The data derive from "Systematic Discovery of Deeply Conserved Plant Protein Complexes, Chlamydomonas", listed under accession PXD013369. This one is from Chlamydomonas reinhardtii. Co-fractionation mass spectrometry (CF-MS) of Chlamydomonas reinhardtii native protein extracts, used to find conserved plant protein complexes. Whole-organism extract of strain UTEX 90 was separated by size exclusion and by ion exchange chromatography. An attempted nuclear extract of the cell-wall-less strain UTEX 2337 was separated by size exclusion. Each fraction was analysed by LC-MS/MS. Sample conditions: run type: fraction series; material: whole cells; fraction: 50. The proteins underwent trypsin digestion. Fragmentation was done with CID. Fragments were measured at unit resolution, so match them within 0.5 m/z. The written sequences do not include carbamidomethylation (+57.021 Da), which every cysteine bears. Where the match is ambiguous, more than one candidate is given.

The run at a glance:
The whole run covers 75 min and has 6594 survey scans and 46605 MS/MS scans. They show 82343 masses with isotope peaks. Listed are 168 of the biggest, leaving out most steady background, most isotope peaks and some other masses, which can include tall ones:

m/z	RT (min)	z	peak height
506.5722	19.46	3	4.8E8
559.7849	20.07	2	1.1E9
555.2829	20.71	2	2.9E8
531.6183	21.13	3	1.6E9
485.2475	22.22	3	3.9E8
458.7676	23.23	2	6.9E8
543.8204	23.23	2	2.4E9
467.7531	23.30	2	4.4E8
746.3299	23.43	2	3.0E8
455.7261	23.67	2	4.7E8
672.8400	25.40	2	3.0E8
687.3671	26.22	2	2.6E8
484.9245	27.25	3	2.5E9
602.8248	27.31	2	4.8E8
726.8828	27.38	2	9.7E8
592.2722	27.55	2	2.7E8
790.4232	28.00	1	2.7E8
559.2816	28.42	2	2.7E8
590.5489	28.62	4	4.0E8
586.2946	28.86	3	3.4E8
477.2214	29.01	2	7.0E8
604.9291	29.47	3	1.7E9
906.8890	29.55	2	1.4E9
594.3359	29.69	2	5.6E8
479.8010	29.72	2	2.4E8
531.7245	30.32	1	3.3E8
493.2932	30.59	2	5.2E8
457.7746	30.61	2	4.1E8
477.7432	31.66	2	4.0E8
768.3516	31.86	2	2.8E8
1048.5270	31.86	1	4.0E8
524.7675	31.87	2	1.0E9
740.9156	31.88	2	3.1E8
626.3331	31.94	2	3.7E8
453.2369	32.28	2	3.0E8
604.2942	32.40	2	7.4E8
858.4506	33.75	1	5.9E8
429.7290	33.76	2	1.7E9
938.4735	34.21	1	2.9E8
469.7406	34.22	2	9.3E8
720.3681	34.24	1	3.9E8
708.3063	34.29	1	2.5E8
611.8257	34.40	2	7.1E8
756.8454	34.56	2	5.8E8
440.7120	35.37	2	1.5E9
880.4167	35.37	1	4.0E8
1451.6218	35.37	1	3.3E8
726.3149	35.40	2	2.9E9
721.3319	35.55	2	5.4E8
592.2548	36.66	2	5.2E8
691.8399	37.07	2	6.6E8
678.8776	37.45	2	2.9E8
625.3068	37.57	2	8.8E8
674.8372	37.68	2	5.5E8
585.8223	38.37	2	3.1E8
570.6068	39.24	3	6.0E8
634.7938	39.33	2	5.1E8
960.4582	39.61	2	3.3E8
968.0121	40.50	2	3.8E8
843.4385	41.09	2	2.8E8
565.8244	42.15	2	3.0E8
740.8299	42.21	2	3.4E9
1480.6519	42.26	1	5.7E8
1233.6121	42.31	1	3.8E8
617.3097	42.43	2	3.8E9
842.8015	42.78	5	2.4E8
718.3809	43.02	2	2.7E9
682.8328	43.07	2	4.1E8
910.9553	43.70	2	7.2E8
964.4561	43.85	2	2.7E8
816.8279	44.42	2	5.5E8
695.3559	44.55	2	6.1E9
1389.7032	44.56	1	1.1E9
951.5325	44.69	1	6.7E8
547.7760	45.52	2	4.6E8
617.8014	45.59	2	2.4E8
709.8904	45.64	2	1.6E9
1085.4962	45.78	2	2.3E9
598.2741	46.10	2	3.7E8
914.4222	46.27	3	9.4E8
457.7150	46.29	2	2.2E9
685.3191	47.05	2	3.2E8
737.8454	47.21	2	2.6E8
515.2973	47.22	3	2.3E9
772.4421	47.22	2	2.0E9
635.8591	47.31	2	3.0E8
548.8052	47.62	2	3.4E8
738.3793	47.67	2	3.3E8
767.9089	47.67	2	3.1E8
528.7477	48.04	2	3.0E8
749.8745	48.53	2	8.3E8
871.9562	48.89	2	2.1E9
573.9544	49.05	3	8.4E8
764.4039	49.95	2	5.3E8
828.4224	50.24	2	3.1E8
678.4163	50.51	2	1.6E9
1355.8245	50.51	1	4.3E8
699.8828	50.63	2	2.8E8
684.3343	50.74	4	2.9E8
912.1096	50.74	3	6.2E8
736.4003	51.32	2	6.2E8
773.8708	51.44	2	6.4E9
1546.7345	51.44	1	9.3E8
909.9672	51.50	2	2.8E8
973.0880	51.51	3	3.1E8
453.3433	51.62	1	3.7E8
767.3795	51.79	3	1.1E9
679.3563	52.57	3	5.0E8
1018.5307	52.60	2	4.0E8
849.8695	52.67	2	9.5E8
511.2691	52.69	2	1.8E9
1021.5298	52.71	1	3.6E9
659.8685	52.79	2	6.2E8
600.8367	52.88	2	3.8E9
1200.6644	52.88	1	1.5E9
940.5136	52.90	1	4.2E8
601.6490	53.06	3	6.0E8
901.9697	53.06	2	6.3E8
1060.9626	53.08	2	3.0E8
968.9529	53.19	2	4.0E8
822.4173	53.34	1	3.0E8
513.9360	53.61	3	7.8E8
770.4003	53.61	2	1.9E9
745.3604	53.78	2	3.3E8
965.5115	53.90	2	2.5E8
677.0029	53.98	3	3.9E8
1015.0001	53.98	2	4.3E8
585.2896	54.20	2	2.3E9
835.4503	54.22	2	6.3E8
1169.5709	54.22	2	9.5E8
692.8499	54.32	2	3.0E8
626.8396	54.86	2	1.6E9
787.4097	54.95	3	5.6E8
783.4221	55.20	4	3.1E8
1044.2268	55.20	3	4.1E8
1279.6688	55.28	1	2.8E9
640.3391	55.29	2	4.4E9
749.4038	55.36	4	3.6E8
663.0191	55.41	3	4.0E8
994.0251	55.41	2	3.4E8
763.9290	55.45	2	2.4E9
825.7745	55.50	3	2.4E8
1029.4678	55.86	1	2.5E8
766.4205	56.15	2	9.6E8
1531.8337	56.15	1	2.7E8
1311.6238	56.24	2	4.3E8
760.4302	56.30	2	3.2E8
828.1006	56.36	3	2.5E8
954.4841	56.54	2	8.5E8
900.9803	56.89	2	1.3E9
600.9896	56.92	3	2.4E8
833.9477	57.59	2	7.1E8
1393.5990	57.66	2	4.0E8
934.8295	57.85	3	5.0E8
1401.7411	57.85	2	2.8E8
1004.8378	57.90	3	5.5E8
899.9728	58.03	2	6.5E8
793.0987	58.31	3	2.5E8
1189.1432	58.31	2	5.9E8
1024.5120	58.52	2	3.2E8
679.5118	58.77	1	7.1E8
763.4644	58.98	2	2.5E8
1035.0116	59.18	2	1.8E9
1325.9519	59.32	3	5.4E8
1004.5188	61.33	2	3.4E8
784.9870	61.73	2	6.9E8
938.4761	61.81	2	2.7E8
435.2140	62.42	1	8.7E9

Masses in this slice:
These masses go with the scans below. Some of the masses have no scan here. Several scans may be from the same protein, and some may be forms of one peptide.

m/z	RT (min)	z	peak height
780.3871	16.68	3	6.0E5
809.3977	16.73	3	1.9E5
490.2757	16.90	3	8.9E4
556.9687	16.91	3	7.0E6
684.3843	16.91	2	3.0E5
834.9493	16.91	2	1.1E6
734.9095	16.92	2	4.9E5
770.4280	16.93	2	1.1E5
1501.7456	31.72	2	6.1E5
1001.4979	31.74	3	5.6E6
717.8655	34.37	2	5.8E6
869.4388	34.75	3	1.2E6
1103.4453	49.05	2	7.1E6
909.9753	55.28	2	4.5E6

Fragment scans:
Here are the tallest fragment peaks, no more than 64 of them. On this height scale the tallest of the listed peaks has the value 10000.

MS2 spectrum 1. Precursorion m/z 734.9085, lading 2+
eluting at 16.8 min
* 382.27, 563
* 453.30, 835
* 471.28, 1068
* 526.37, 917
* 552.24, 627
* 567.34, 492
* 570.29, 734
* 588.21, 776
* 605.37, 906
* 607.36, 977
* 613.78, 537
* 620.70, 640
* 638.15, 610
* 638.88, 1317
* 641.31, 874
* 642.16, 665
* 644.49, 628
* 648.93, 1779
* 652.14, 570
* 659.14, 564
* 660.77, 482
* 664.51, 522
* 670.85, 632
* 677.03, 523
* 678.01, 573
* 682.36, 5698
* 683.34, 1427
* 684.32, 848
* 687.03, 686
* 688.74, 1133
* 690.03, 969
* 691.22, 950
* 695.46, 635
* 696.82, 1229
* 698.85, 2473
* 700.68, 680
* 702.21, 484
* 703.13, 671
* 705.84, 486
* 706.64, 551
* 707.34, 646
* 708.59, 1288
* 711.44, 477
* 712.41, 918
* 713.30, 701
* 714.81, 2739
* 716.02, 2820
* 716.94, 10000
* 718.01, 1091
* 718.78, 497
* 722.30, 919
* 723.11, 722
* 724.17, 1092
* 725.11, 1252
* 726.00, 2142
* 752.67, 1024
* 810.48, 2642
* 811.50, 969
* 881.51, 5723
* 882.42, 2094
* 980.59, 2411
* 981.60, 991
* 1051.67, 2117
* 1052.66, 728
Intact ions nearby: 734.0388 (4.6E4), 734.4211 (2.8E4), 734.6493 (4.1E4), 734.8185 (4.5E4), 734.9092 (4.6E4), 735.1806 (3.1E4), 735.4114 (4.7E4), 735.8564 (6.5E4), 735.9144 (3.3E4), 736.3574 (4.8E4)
ID: TASSAAVAKPAAAAGPK
Confidence in the match: 99%
Source protein: BSD domain-containing protein (CHLRE_06g284000v5, A0A2K3DPU2)
Peak annotations: 682.36 -> y8, 810.48 -> y9, 881.51 -> y10, 980.59 -> y11, 1051.67 -> y12, 526.37 -> y12 2+, 605.37 -> y14 2+, 648.93 -> y15 2+, 588.21 -> b7, 567.34 -> y7-H2O, 471.28 -> b6-H2O, 570.29 -> b7-H2O, 641.31 -> b8-H2O, 726.00 -> precursor-H2O 2+, 683.34 -> y8 iso1, 811.50 -> y9 iso1, 882.42 -> y10 iso1, 981.60 -> y11 iso1, 1052.66 -> y12 iso1

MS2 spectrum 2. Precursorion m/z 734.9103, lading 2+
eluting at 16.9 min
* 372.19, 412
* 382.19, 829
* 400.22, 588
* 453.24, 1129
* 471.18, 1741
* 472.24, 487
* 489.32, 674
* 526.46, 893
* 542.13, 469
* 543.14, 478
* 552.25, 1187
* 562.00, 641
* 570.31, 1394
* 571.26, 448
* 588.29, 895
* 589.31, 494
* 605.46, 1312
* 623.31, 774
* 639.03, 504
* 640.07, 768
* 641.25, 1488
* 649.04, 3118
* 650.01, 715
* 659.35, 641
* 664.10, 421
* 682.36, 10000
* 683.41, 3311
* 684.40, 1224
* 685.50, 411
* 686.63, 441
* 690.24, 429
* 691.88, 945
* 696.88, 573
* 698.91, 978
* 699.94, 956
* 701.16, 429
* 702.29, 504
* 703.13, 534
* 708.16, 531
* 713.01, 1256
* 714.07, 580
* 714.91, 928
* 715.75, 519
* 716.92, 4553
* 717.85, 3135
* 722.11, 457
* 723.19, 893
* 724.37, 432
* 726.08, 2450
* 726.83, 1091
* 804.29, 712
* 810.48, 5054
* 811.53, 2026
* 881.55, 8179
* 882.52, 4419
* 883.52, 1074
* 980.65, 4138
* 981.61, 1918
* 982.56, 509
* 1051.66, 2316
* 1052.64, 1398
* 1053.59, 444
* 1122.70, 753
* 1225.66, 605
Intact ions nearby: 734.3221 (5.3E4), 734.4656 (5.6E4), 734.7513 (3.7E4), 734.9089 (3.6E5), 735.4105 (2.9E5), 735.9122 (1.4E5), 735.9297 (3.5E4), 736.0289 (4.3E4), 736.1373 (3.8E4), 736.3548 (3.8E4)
The same precursor as scan 1 and at about the same time. The peaks in common include that scan's y8, y9, y10, y11, y12, y12 2+, y14 2+ and y15 2+.
ID: TASSAAVAKPAAAAGPK
Confidence in the match: 99%
Source protein: BSD domain-containing protein (CHLRE_06g284000v5, A0A2K3DPU2)
Peak annotations: 372.19 -> y4, 682.36 -> y8, 810.48 -> y9, 881.55 -> y10, 980.65 -> y11, 1051.66 -> y12, 526.46 -> y12 2+, 1122.70 -> y13, 562.00 -> y13 2+, 605.46 -> y14 2+, 649.04 -> y15 2+, 489.32 -> b6, 588.29 -> b7, 659.35 -> b8, 1225.66 -> b15, 400.22 -> b5-H2O, 471.18 -> b6-H2O, 570.31 -> b7-H2O, 641.25 -> b8-H2O, 726.08 -> precursor-H2O 2+, 683.41 -> y8 iso1, 811.53 -> y9 iso1, 882.52 -> y10 iso1, 981.61 -> y11 iso1, 1052.64 -> y12 iso1

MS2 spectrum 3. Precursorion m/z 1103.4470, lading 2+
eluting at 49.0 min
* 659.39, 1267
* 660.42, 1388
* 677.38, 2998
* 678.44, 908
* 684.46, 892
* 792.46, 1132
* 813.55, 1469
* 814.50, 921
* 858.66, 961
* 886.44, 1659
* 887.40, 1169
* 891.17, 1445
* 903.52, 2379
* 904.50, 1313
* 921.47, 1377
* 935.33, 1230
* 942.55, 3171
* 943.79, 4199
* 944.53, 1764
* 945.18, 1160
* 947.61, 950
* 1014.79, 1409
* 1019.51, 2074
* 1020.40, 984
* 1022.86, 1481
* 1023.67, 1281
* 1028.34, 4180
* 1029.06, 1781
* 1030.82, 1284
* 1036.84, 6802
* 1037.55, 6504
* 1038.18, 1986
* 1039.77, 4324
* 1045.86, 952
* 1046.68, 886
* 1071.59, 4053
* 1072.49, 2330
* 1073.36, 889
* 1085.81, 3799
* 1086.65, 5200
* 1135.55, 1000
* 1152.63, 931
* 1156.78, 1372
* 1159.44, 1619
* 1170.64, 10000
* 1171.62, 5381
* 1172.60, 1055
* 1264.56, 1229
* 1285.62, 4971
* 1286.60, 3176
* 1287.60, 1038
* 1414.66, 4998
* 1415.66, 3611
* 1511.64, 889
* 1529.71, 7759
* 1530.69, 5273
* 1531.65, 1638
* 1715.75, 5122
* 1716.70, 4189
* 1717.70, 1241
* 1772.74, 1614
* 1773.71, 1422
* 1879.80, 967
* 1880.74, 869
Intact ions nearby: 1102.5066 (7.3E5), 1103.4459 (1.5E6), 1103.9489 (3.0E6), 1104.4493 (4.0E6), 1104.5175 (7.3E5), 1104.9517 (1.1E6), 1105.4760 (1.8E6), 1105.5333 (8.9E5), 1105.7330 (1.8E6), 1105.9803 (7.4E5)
ID: AGPTGGKDEEEVDEDWGNWD
Confidence in the match: 99%
Source protein: BSD domain-containing protein (CHLRE_06g284000v5, A0A2K3DPU2)
Peak annotations: 677.38 -> y5, 792.46 -> y6, 921.47 -> y7, 1135.55 -> y9, 1264.56 -> y10, 1879.80 -> y16, 1039.77 -> y18 2+, 684.46 -> b8, 813.55 -> b9, 942.55 -> b10, 1071.59 -> b11, 1170.64 -> b12, 1285.62 -> b13, 1414.66 -> b14, 1529.71 -> b15, 1715.75 -> b16, 858.66 -> b16 2+, 1772.74 -> b17, 659.39 -> y5-H2O, 660.42 -> y5-NH3, 1019.51 -> y8-NH3, 1152.63 -> b12-H2O, 1511.64 -> b15-H2O, 678.44 -> y5 iso1, 814.50 -> b9 iso1, 1020.40 -> y8-NH3 iso1, 1072.49 -> b11 iso1, 1171.62 -> b12 iso1, 1286.60 -> b13 iso1, 1415.66 -> b14 iso1, 1530.69 -> b15 iso1, 1716.70 -> b16 iso1, 1773.71 -> b17 iso1, 1880.74 -> y16 iso1

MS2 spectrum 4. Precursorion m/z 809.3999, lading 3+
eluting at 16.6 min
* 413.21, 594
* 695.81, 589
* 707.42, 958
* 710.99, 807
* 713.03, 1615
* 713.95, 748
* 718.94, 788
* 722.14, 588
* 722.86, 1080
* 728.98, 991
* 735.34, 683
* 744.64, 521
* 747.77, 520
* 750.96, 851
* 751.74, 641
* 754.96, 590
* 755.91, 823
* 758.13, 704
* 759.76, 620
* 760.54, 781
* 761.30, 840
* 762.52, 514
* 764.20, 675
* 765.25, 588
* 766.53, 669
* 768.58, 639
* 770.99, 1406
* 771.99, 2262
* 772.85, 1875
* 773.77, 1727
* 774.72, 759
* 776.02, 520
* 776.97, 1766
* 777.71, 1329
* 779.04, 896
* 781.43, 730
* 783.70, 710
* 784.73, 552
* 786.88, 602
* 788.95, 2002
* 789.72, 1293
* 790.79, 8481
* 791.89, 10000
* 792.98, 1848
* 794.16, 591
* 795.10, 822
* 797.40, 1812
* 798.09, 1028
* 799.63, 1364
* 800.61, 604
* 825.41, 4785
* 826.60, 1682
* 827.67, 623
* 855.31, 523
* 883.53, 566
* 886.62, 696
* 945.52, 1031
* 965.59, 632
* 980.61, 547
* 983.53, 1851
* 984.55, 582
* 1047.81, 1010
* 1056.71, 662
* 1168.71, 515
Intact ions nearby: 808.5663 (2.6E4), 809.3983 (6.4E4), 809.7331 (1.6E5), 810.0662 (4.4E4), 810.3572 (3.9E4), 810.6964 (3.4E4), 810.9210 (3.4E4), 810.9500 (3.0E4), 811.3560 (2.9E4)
ID: SSESKPAAAGPSSTGGAGTPPASGTPAK
Confidence in the match: 80%
Source protein: BSD domain-containing protein (CHLRE_06g284000v5, A0A2K3DPU2), if the peptide is right
Peak annotations: 825.41 -> y9, 1168.71 -> y14, 770.99 -> y18 2+, 799.63 -> y19 2+, 886.62 -> b10, 750.96 -> b18 2+, 1056.71 -> b25 2+, 945.52 -> y23-H2O 2+, 790.79 -> y19-H2O 2+ or y19-NH3 2+, 983.53 -> y11 or b11, 826.60 -> y9 iso1

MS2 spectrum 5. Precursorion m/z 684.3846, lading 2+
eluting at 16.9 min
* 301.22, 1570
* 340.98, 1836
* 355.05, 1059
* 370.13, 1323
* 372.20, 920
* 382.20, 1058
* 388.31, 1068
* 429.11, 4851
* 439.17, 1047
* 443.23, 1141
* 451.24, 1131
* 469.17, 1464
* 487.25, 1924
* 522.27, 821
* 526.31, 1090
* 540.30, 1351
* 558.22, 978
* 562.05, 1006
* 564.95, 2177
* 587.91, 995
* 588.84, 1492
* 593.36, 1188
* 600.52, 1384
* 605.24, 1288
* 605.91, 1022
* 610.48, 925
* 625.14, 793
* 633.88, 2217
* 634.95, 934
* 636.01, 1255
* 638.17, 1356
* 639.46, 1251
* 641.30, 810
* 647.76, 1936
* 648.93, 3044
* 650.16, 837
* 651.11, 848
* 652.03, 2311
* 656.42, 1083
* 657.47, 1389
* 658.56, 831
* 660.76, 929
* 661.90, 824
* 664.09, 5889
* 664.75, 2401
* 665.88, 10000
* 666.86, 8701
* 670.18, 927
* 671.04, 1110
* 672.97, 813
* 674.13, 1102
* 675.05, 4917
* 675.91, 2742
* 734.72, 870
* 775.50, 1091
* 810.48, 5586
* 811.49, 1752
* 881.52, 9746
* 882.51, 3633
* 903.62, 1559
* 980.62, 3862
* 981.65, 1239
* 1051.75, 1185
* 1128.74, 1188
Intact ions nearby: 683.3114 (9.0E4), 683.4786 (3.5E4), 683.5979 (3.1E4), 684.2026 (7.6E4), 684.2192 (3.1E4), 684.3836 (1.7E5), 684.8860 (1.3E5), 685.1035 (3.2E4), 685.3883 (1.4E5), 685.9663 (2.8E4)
Relative to scan 1, the neutral mass is about 101.05 Da lighter. The two peak together, so the shorter may have broken off the longer in the ion source. Recurring here: scan 1's y9, y10, y11, y12, y12 2+ and y15 2+. Shifted by that mass: that scan's b7 to 487.25 (b6 here).
ID: ASSAAVAKPAAAAGPK
Confidence in the match: 99%
Source protein: BSD domain-containing protein (CHLRE_06g284000v5, A0A2K3DPU2)
Peak annotations: 301.22 -> y3, 372.20 -> y4, 443.23 -> y5, 810.48 -> y9, 881.52 -> y10, 980.62 -> y11, 1051.75 -> y12, 526.31 -> y12 2+, 562.05 -> y13 2+, 648.93 -> y15 2+, 388.31 -> b5, 487.25 -> b6, 558.22 -> b7, 370.13 -> b5-H2O, 469.17 -> b6-H2O, 540.30 -> b7-H2O, 675.05 -> precursor-H2O 2+, 811.49 -> y9 iso1, 882.51 -> y10 iso1, 981.65 -> y11 iso1

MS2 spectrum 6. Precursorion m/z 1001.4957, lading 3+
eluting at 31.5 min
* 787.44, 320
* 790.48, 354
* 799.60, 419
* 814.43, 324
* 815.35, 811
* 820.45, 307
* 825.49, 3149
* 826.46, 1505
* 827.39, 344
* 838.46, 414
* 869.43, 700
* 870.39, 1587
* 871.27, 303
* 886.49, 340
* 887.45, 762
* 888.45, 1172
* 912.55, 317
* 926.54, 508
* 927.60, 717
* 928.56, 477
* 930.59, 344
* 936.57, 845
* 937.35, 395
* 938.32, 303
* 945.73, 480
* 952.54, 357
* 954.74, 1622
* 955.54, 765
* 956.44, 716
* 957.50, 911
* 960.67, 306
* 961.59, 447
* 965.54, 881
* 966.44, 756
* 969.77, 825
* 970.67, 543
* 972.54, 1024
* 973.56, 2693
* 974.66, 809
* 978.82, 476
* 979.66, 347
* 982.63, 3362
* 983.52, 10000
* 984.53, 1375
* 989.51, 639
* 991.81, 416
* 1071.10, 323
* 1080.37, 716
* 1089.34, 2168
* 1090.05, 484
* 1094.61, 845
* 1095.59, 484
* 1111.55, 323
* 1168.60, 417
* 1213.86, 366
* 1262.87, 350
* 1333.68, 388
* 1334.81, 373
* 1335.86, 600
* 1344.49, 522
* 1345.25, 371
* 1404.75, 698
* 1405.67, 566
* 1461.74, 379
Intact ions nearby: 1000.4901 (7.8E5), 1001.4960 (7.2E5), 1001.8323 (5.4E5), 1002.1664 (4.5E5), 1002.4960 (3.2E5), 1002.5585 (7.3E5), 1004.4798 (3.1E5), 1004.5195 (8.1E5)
ID: DYVVVSSESKPAAAGPSSTGGAGTPPASGTPAK via the M+1 peak
Confidence in the match: 90%
Source protein: BSD domain-containing protein (CHLRE_06g284000v5, A0A2K3DPU2)
Peak annotations: 825.49 -> y9, 926.54 -> y10, 983.52 -> y11, 1111.55 -> y13, 1168.60 -> y14, 799.60 -> y19 2+, 870.39 -> y21 2+, 954.74 -> y23 2+, 1333.68 -> b13, 1404.75 -> b14, 1461.74 -> b15, 1089.34 -> b24 2+, 965.54 -> y11-H2O or b21-H2O 2+, 1094.61 -> b10 or y13-NH3, 826.46 -> y9 iso1, 984.53 -> y11 iso1, 1334.81 -> b13 iso1, 1405.67 -> b14 iso1

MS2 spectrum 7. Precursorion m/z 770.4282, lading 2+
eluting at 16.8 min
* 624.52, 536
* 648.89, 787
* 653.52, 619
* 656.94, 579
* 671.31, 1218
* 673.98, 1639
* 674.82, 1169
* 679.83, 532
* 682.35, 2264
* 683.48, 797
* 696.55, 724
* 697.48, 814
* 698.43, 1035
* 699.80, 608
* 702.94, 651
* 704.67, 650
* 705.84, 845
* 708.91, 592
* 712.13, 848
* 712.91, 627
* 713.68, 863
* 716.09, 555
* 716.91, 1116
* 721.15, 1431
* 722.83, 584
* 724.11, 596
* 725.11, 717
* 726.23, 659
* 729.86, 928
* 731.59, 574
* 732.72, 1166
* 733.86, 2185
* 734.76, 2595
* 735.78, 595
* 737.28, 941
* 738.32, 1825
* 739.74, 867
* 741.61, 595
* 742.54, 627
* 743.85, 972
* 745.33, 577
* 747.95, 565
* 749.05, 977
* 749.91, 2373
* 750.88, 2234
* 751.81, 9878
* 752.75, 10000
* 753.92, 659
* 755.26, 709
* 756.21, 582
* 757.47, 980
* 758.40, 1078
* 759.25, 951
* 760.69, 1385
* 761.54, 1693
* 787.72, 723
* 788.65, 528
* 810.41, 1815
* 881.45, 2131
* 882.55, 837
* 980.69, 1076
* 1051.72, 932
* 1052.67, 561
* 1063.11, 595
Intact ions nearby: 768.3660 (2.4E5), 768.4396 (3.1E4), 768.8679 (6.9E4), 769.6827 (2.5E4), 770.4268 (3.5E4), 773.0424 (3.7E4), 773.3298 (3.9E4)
Relative to scan 2, this peptide measures about 71.04 Da heavier. The two peak together, so the shorter may have broken off the longer in the ion source. Recurring here: scan 2's y8, y9, y10, y11 and y12.
ID: ATASSAAVAKPAAAAGPK
Confidence in the match: 80%
Source protein: BSD domain-containing protein (CHLRE_06g284000v5, A0A2K3DPU2), if the peptide is right
Peak annotations: 682.35 -> y8, 810.41 -> y9, 881.45 -> y10, 980.69 -> y11, 1051.72 -> y12, 761.54 -> precursor-H2O 2+, 683.48 -> y8 iso1, 882.55 -> y10 iso1, 1052.67 -> y12 iso1

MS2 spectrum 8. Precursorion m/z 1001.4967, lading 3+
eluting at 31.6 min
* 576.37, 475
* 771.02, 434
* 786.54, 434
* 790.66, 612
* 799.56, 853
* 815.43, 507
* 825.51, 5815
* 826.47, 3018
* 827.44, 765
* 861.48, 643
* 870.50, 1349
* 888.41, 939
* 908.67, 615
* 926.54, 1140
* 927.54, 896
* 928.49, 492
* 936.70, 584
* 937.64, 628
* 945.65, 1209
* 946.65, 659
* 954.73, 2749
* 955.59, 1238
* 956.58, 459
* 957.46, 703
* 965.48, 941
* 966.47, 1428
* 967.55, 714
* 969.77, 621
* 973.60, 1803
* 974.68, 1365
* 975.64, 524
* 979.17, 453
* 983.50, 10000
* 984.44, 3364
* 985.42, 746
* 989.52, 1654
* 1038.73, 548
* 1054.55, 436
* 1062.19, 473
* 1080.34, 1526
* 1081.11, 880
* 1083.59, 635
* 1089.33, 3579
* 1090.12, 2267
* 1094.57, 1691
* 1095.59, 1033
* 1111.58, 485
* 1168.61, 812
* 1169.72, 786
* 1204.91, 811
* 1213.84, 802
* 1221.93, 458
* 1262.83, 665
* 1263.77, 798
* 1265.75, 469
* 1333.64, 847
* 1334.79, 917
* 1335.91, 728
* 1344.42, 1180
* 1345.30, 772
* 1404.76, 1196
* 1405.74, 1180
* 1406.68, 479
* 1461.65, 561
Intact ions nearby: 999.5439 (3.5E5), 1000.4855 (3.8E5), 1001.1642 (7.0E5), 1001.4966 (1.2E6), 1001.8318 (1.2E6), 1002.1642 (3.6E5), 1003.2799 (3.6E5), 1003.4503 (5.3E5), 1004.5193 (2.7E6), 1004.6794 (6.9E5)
ID: DYVVVSSESKPAAAGPSSTGGAGTPPASGTPAK via the M+1 peak
Confidence in the match: 99%
Source protein: BSD domain-containing protein (CHLRE_06g284000v5, A0A2K3DPU2)
Peak annotations: 825.51 -> y9, 926.54 -> y10, 983.50 -> y11, 1054.55 -> y12, 1111.58 -> y13, 1168.61 -> y14, 799.56 -> y19 2+, 870.50 -> y21 2+, 954.73 -> y23 2+, 1062.19 -> y25 2+, 1213.84 -> y28 2+, 576.37 -> b5, 966.47 -> b9, 1094.57 -> b10, 1333.64 -> b13, 1404.76 -> b14, 1461.65 -> b15, 1038.73 -> b23 2+, 1089.33 -> b24 2+, 1344.42 -> b30 2+, 965.48 -> b21-H2O 2+ or y11-H2O, 826.47 -> y9 iso1, 967.55 -> b9 iso1, 984.44 -> y11 iso1, 1095.59 -> b10 iso1, 1405.74 -> b14 iso1

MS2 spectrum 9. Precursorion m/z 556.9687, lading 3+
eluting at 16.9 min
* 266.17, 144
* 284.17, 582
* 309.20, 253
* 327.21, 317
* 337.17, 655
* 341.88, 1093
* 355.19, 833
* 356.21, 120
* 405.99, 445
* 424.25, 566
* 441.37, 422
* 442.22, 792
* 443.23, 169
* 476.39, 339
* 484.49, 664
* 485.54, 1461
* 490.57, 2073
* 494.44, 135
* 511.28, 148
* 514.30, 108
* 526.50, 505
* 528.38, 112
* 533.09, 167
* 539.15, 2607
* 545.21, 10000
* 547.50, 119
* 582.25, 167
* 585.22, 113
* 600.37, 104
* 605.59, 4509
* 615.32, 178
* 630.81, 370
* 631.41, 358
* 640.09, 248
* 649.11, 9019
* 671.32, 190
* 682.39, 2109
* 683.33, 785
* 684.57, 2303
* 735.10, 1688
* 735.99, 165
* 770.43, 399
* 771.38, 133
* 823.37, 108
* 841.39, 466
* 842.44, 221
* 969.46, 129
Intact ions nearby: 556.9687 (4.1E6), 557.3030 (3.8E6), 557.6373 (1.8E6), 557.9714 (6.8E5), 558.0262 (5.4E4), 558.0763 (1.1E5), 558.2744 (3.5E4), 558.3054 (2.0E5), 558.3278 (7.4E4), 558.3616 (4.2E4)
Compared with scan 2, the neutral mass is about 200.08 Da heavier. The two peak together, so the shorter may have broken off the longer in the ion source. The peaks in common include scan 2's y8, y12 2+, y14 2+ and y15 2+.
ID: EATASSAAVAKPAAAAGPK
Confidence in the match: 99%
Source protein: BSD domain-containing protein (CHLRE_06g284000v5, A0A2K3DPU2)
Peak annotations: 682.39 -> y8, 341.88 -> y8 2+, 405.99 -> y9 2+, 441.37 -> y10 2+, 526.50 -> y12 2+, 605.59 -> y14 2+, 649.11 -> y15 2+, 684.57 -> y16 2+, 735.10 -> y17 2+, 442.22 -> b5-H2O, 841.39 -> b10-H2O, 485.54 -> b11-H2O 2+, 355.19 -> b4-H2O or y4-NH3, 490.57 -> y17 3+ or y11 2+, 683.33 -> y8 iso1, 842.44 -> b10-H2O iso1

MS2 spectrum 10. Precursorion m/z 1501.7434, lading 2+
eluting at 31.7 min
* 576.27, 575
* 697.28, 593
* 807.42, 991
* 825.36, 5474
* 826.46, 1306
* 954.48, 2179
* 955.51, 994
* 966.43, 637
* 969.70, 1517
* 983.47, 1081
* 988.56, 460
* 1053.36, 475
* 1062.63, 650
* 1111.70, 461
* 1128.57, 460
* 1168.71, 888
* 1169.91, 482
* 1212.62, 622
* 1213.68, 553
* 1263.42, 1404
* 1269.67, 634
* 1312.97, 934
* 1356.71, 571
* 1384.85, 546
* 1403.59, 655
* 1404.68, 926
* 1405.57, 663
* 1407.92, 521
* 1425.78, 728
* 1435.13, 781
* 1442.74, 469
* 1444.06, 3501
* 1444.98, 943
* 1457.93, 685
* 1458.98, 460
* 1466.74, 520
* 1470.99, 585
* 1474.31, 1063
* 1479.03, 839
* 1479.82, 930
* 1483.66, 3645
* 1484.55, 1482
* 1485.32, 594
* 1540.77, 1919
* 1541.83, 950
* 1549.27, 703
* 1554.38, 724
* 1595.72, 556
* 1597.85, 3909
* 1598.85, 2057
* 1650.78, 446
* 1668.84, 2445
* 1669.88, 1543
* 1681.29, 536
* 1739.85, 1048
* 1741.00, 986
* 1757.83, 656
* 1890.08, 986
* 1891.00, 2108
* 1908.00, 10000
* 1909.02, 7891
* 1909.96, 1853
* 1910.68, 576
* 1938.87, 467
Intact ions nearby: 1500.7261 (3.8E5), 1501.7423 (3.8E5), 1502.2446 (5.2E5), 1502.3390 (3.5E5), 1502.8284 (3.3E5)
ID: DYVVVSSESKPAAAGPSSTGGAGTPPASGTPAK via the M+1 peak
Confidence in the match: 99%
Source protein: BSD domain-containing protein (CHLRE_06g284000v5, A0A2K3DPU2)
Peak annotations: 825.36 -> y9, 983.47 -> y11, 1111.70 -> y13, 1168.71 -> y14, 1269.67 -> y15, 1356.71 -> y16, 1540.77 -> y18, 1597.85 -> y19, 1668.84 -> y20, 1739.85 -> y21, 1908.00 -> y23, 954.48 -> y23 2+, 1263.42 -> y29 2+, 1312.97 -> y30 2+, 1444.06 -> y32 2+, 576.27 -> b5, 966.43 -> b9, 1404.68 -> b14, 1891.00 -> b20, 807.42 -> y9-H2O, 1425.78 -> y17-H2O, 1650.78 -> y20-H2O, 826.46 -> y9 iso1, 1405.57 -> b14 iso1, 1541.83 -> y18 iso1, 1598.85 -> y19 iso1, 1669.88 -> y20 iso1, 1741.00 -> y21 iso1, 1909.02 -> y23 iso1

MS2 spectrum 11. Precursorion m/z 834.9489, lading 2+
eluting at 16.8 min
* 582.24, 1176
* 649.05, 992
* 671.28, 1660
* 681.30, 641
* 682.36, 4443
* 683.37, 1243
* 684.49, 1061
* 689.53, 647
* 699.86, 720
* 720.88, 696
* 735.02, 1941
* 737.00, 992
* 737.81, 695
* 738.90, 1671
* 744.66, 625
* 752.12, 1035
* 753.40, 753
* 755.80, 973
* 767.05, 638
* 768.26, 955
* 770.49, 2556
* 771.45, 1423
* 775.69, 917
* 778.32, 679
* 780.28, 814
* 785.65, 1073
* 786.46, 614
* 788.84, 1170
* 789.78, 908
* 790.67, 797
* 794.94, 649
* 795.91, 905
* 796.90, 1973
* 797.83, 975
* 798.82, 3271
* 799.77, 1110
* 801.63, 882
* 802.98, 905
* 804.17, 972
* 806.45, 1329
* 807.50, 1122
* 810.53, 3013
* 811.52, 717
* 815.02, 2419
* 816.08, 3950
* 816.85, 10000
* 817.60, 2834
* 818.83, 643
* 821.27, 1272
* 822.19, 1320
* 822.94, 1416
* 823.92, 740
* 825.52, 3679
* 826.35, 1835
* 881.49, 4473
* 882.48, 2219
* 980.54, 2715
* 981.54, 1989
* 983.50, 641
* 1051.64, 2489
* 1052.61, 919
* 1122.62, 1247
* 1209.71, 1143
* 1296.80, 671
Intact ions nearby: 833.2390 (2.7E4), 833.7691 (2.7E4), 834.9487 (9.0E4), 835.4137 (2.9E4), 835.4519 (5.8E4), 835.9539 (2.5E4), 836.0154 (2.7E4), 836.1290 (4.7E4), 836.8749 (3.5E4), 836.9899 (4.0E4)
The same neutral mass as scan 9, in a different charge state and at about the same time. The peaks in common include that scan's y8, y15 2+ and y17 2+.
ID: EATASSAAVAKPAAAAGPK
Confidence in the match: 99%
Source protein: BSD domain-containing protein (CHLRE_06g284000v5, A0A2K3DPU2)
Peak annotations: 682.36 -> y8, 810.53 -> y9, 881.49 -> y10, 980.54 -> y11, 1051.64 -> y12, 1122.62 -> y13, 1209.71 -> y14, 1296.80 -> y15, 649.05 -> y15 2+, 735.02 -> y17 2+, 671.28 -> b8-H2O, 770.49 -> y18 2+ or b9-H2O, 825.52 -> precursor-H2O 2+, 683.37 -> y8 iso1, 811.52 -> y9 iso1, 882.48 -> y10 iso1, 981.54 -> y11 iso1, 1052.61 -> y12 iso1

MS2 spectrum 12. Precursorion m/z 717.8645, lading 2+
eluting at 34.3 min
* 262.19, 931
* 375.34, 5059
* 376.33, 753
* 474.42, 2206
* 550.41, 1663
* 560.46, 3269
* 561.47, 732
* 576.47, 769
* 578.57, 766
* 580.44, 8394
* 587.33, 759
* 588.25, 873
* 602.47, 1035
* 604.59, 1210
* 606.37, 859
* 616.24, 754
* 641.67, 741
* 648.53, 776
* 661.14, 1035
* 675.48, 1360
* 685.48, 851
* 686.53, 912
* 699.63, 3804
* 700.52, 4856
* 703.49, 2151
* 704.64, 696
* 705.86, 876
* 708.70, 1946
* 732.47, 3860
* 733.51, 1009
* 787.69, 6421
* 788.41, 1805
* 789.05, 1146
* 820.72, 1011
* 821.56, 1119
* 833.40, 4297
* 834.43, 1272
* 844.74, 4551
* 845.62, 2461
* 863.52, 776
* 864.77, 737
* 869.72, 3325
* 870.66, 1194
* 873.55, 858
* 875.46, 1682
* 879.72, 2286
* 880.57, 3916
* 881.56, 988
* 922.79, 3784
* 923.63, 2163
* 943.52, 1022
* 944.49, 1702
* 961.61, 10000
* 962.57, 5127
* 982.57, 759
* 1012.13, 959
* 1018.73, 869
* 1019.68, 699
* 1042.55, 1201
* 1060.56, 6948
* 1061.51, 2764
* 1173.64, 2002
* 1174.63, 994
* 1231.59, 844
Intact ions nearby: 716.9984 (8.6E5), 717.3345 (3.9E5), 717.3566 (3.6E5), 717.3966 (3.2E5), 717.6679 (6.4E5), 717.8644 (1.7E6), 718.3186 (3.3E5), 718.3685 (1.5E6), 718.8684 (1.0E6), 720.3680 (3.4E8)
ID: NFIVQTGDPTGTGK
Confidence in the match: 99%
Source protein: Peptidyl-prolyl cis-trans isomerase (CHLRE_11g479850v5, A0A2K3D8L7)
Peak annotations: 560.46 -> y6, 675.48 -> y7, 732.47 -> y8, 833.40 -> y9, 961.61 -> y10, 1060.56 -> y11, 1173.64 -> y12, 587.33 -> y12 2+, 661.14 -> y13 2+, 262.19 -> b2, 375.34 -> b3, 474.42 -> b4, 602.47 -> b5, 703.49 -> b6, 875.46 -> b8, 1231.59 -> b12, 943.52 -> y10-H2O, 578.57 -> y12-H2O 2+, 685.48 -> b6-H2O, 686.53 -> b6-NH3, 376.33 -> b3 iso1, 561.47 -> y6 iso1, 704.64 -> b6 iso1, 733.51 -> y8 iso1, 834.43 -> y9 iso1, 962.57 -> y10 iso1, 1061.51 -> y11 iso1, 1174.63 -> y12 iso1

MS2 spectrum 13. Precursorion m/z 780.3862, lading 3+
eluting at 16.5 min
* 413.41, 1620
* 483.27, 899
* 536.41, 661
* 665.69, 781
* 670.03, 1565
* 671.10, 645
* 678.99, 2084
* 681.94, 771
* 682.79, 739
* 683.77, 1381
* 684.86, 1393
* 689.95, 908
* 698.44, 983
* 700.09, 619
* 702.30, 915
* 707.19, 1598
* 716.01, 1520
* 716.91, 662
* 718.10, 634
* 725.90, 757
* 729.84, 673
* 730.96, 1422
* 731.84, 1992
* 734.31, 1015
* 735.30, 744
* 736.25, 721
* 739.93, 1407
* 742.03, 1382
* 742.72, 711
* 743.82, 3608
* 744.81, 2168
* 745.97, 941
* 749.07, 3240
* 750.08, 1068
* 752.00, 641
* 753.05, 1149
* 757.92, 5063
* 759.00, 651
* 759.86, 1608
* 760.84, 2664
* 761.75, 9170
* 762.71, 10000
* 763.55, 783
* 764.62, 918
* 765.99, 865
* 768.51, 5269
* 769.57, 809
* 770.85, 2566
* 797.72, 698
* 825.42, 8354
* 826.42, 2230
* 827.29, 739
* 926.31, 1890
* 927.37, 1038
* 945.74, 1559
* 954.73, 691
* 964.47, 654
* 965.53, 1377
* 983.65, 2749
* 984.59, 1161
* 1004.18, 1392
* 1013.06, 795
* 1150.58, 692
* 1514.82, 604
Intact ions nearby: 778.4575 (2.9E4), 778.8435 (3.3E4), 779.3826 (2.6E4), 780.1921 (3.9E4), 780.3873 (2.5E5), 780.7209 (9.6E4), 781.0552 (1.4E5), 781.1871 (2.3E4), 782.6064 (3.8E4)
ID: SESKPAAAGPSSTGGAGTPPASGTPAK
Confidence in the match: 90%
Source protein: BSD domain-containing protein (CHLRE_06g284000v5, A0A2K3DPU2)
Peak annotations: 825.42 -> y9, 413.41 -> y9 2+, 926.31 -> y10, 770.85 -> y18 2+, 954.73 -> y23 2+, 707.19 -> b17 2+, 1514.82 -> b18, 757.92 -> b18 2+, 1013.06 -> b24 2+, 1150.58 -> y14-H2O, 945.74 -> y23-H2O 2+, 698.44 -> b17-H2O 2+, 749.07 -> b18-H2O 2+, 1004.18 -> b24-H2O 2+, 670.03 -> b16-H2O 2+ or y16-H2O 2+, 678.99 -> y16 2+ or b16 2+, 965.53 -> b11-H2O or y11-H2O, 983.65 -> y11 or b11, 826.42 -> y9 iso1, 927.37 -> y10 iso1

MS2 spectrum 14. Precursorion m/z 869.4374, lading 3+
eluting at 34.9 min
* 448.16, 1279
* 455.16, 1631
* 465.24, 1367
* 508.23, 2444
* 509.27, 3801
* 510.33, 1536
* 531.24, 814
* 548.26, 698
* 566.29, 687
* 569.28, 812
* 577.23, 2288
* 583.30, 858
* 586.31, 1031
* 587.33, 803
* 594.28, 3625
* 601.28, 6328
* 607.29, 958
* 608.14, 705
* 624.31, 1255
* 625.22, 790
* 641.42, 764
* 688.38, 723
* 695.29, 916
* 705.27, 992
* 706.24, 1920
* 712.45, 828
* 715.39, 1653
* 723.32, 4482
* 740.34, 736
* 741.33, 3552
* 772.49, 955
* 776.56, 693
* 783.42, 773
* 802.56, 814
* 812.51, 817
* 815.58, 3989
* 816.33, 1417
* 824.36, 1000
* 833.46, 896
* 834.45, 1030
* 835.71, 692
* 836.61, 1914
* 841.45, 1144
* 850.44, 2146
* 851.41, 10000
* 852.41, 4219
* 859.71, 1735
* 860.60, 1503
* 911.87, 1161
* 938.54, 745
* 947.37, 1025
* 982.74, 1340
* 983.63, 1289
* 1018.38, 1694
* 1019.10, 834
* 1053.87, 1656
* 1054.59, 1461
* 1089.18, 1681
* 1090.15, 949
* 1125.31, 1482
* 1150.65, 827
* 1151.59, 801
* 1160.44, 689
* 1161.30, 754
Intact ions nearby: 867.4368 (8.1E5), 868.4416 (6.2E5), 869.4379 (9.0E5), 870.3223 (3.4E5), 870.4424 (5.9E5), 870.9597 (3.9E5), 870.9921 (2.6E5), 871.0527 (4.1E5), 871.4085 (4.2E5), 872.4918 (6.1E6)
ID: no reliable match

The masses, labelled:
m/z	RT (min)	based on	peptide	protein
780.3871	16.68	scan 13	SESKPAAAGPSSTGGAGTPPASGTPAK	BSD domain-containing protein (A0A2K3DPU2)
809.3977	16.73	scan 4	SSESKPAAAGPSSTGGAGTPPASGTPAK (uncertain)	BSD domain-containing protein (A0A2K3DPU2), if the peptide is right
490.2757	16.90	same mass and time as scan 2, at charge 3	TASSAAVAKPAAAAGPK	BSD domain-containing protein (A0A2K3DPU2)
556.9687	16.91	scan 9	EATASSAAVAKPAAAAGPK	BSD domain-containing protein (A0A2K3DPU2)
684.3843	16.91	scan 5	ASSAAVAKPAAAAGPK	BSD domain-containing protein (A0A2K3DPU2)
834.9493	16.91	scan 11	EATASSAAVAKPAAAAGPK	BSD domain-containing protein (A0A2K3DPU2)
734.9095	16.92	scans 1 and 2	TASSAAVAKPAAAAGPK	BSD domain-containing protein (A0A2K3DPU2)
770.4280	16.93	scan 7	ATASSAAVAKPAAAAGPK (uncertain)	BSD domain-containing protein (A0A2K3DPU2), if the peptide is right
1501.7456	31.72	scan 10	DYVVVSSESKPAAAGPSSTGGAGTPPASGTPAK via the M+1 peak	BSD domain-containing protein (A0A2K3DPU2)
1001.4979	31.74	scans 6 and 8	DYVVVSSESKPAAAGPSSTGGAGTPPASGTPAK via the M+1 peak	BSD domain-containing protein (A0A2K3DPU2)
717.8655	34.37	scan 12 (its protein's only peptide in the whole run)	NFIVQTGDPTGTGK	Peptidyl-prolyl cis-trans isomerase (A0A2K3D8L7) (rests on one peptide)
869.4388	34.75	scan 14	unassigned	-
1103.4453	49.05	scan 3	AGPTGGKDEEEVDEDWGNWD	BSD domain-containing protein (A0A2K3DPU2)
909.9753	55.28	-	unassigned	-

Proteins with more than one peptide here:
- Scans 1, 2, 3, 5, 6, 8, 9, 10, 11 and 13: 6 peptides of BSD domain-containing protein (CHLRE_06g284000v5, A0A2K3DPU2). These scans cover residues 463-495 and 564-602 of its 602 residues. Scans 4 and 7 may belong here too.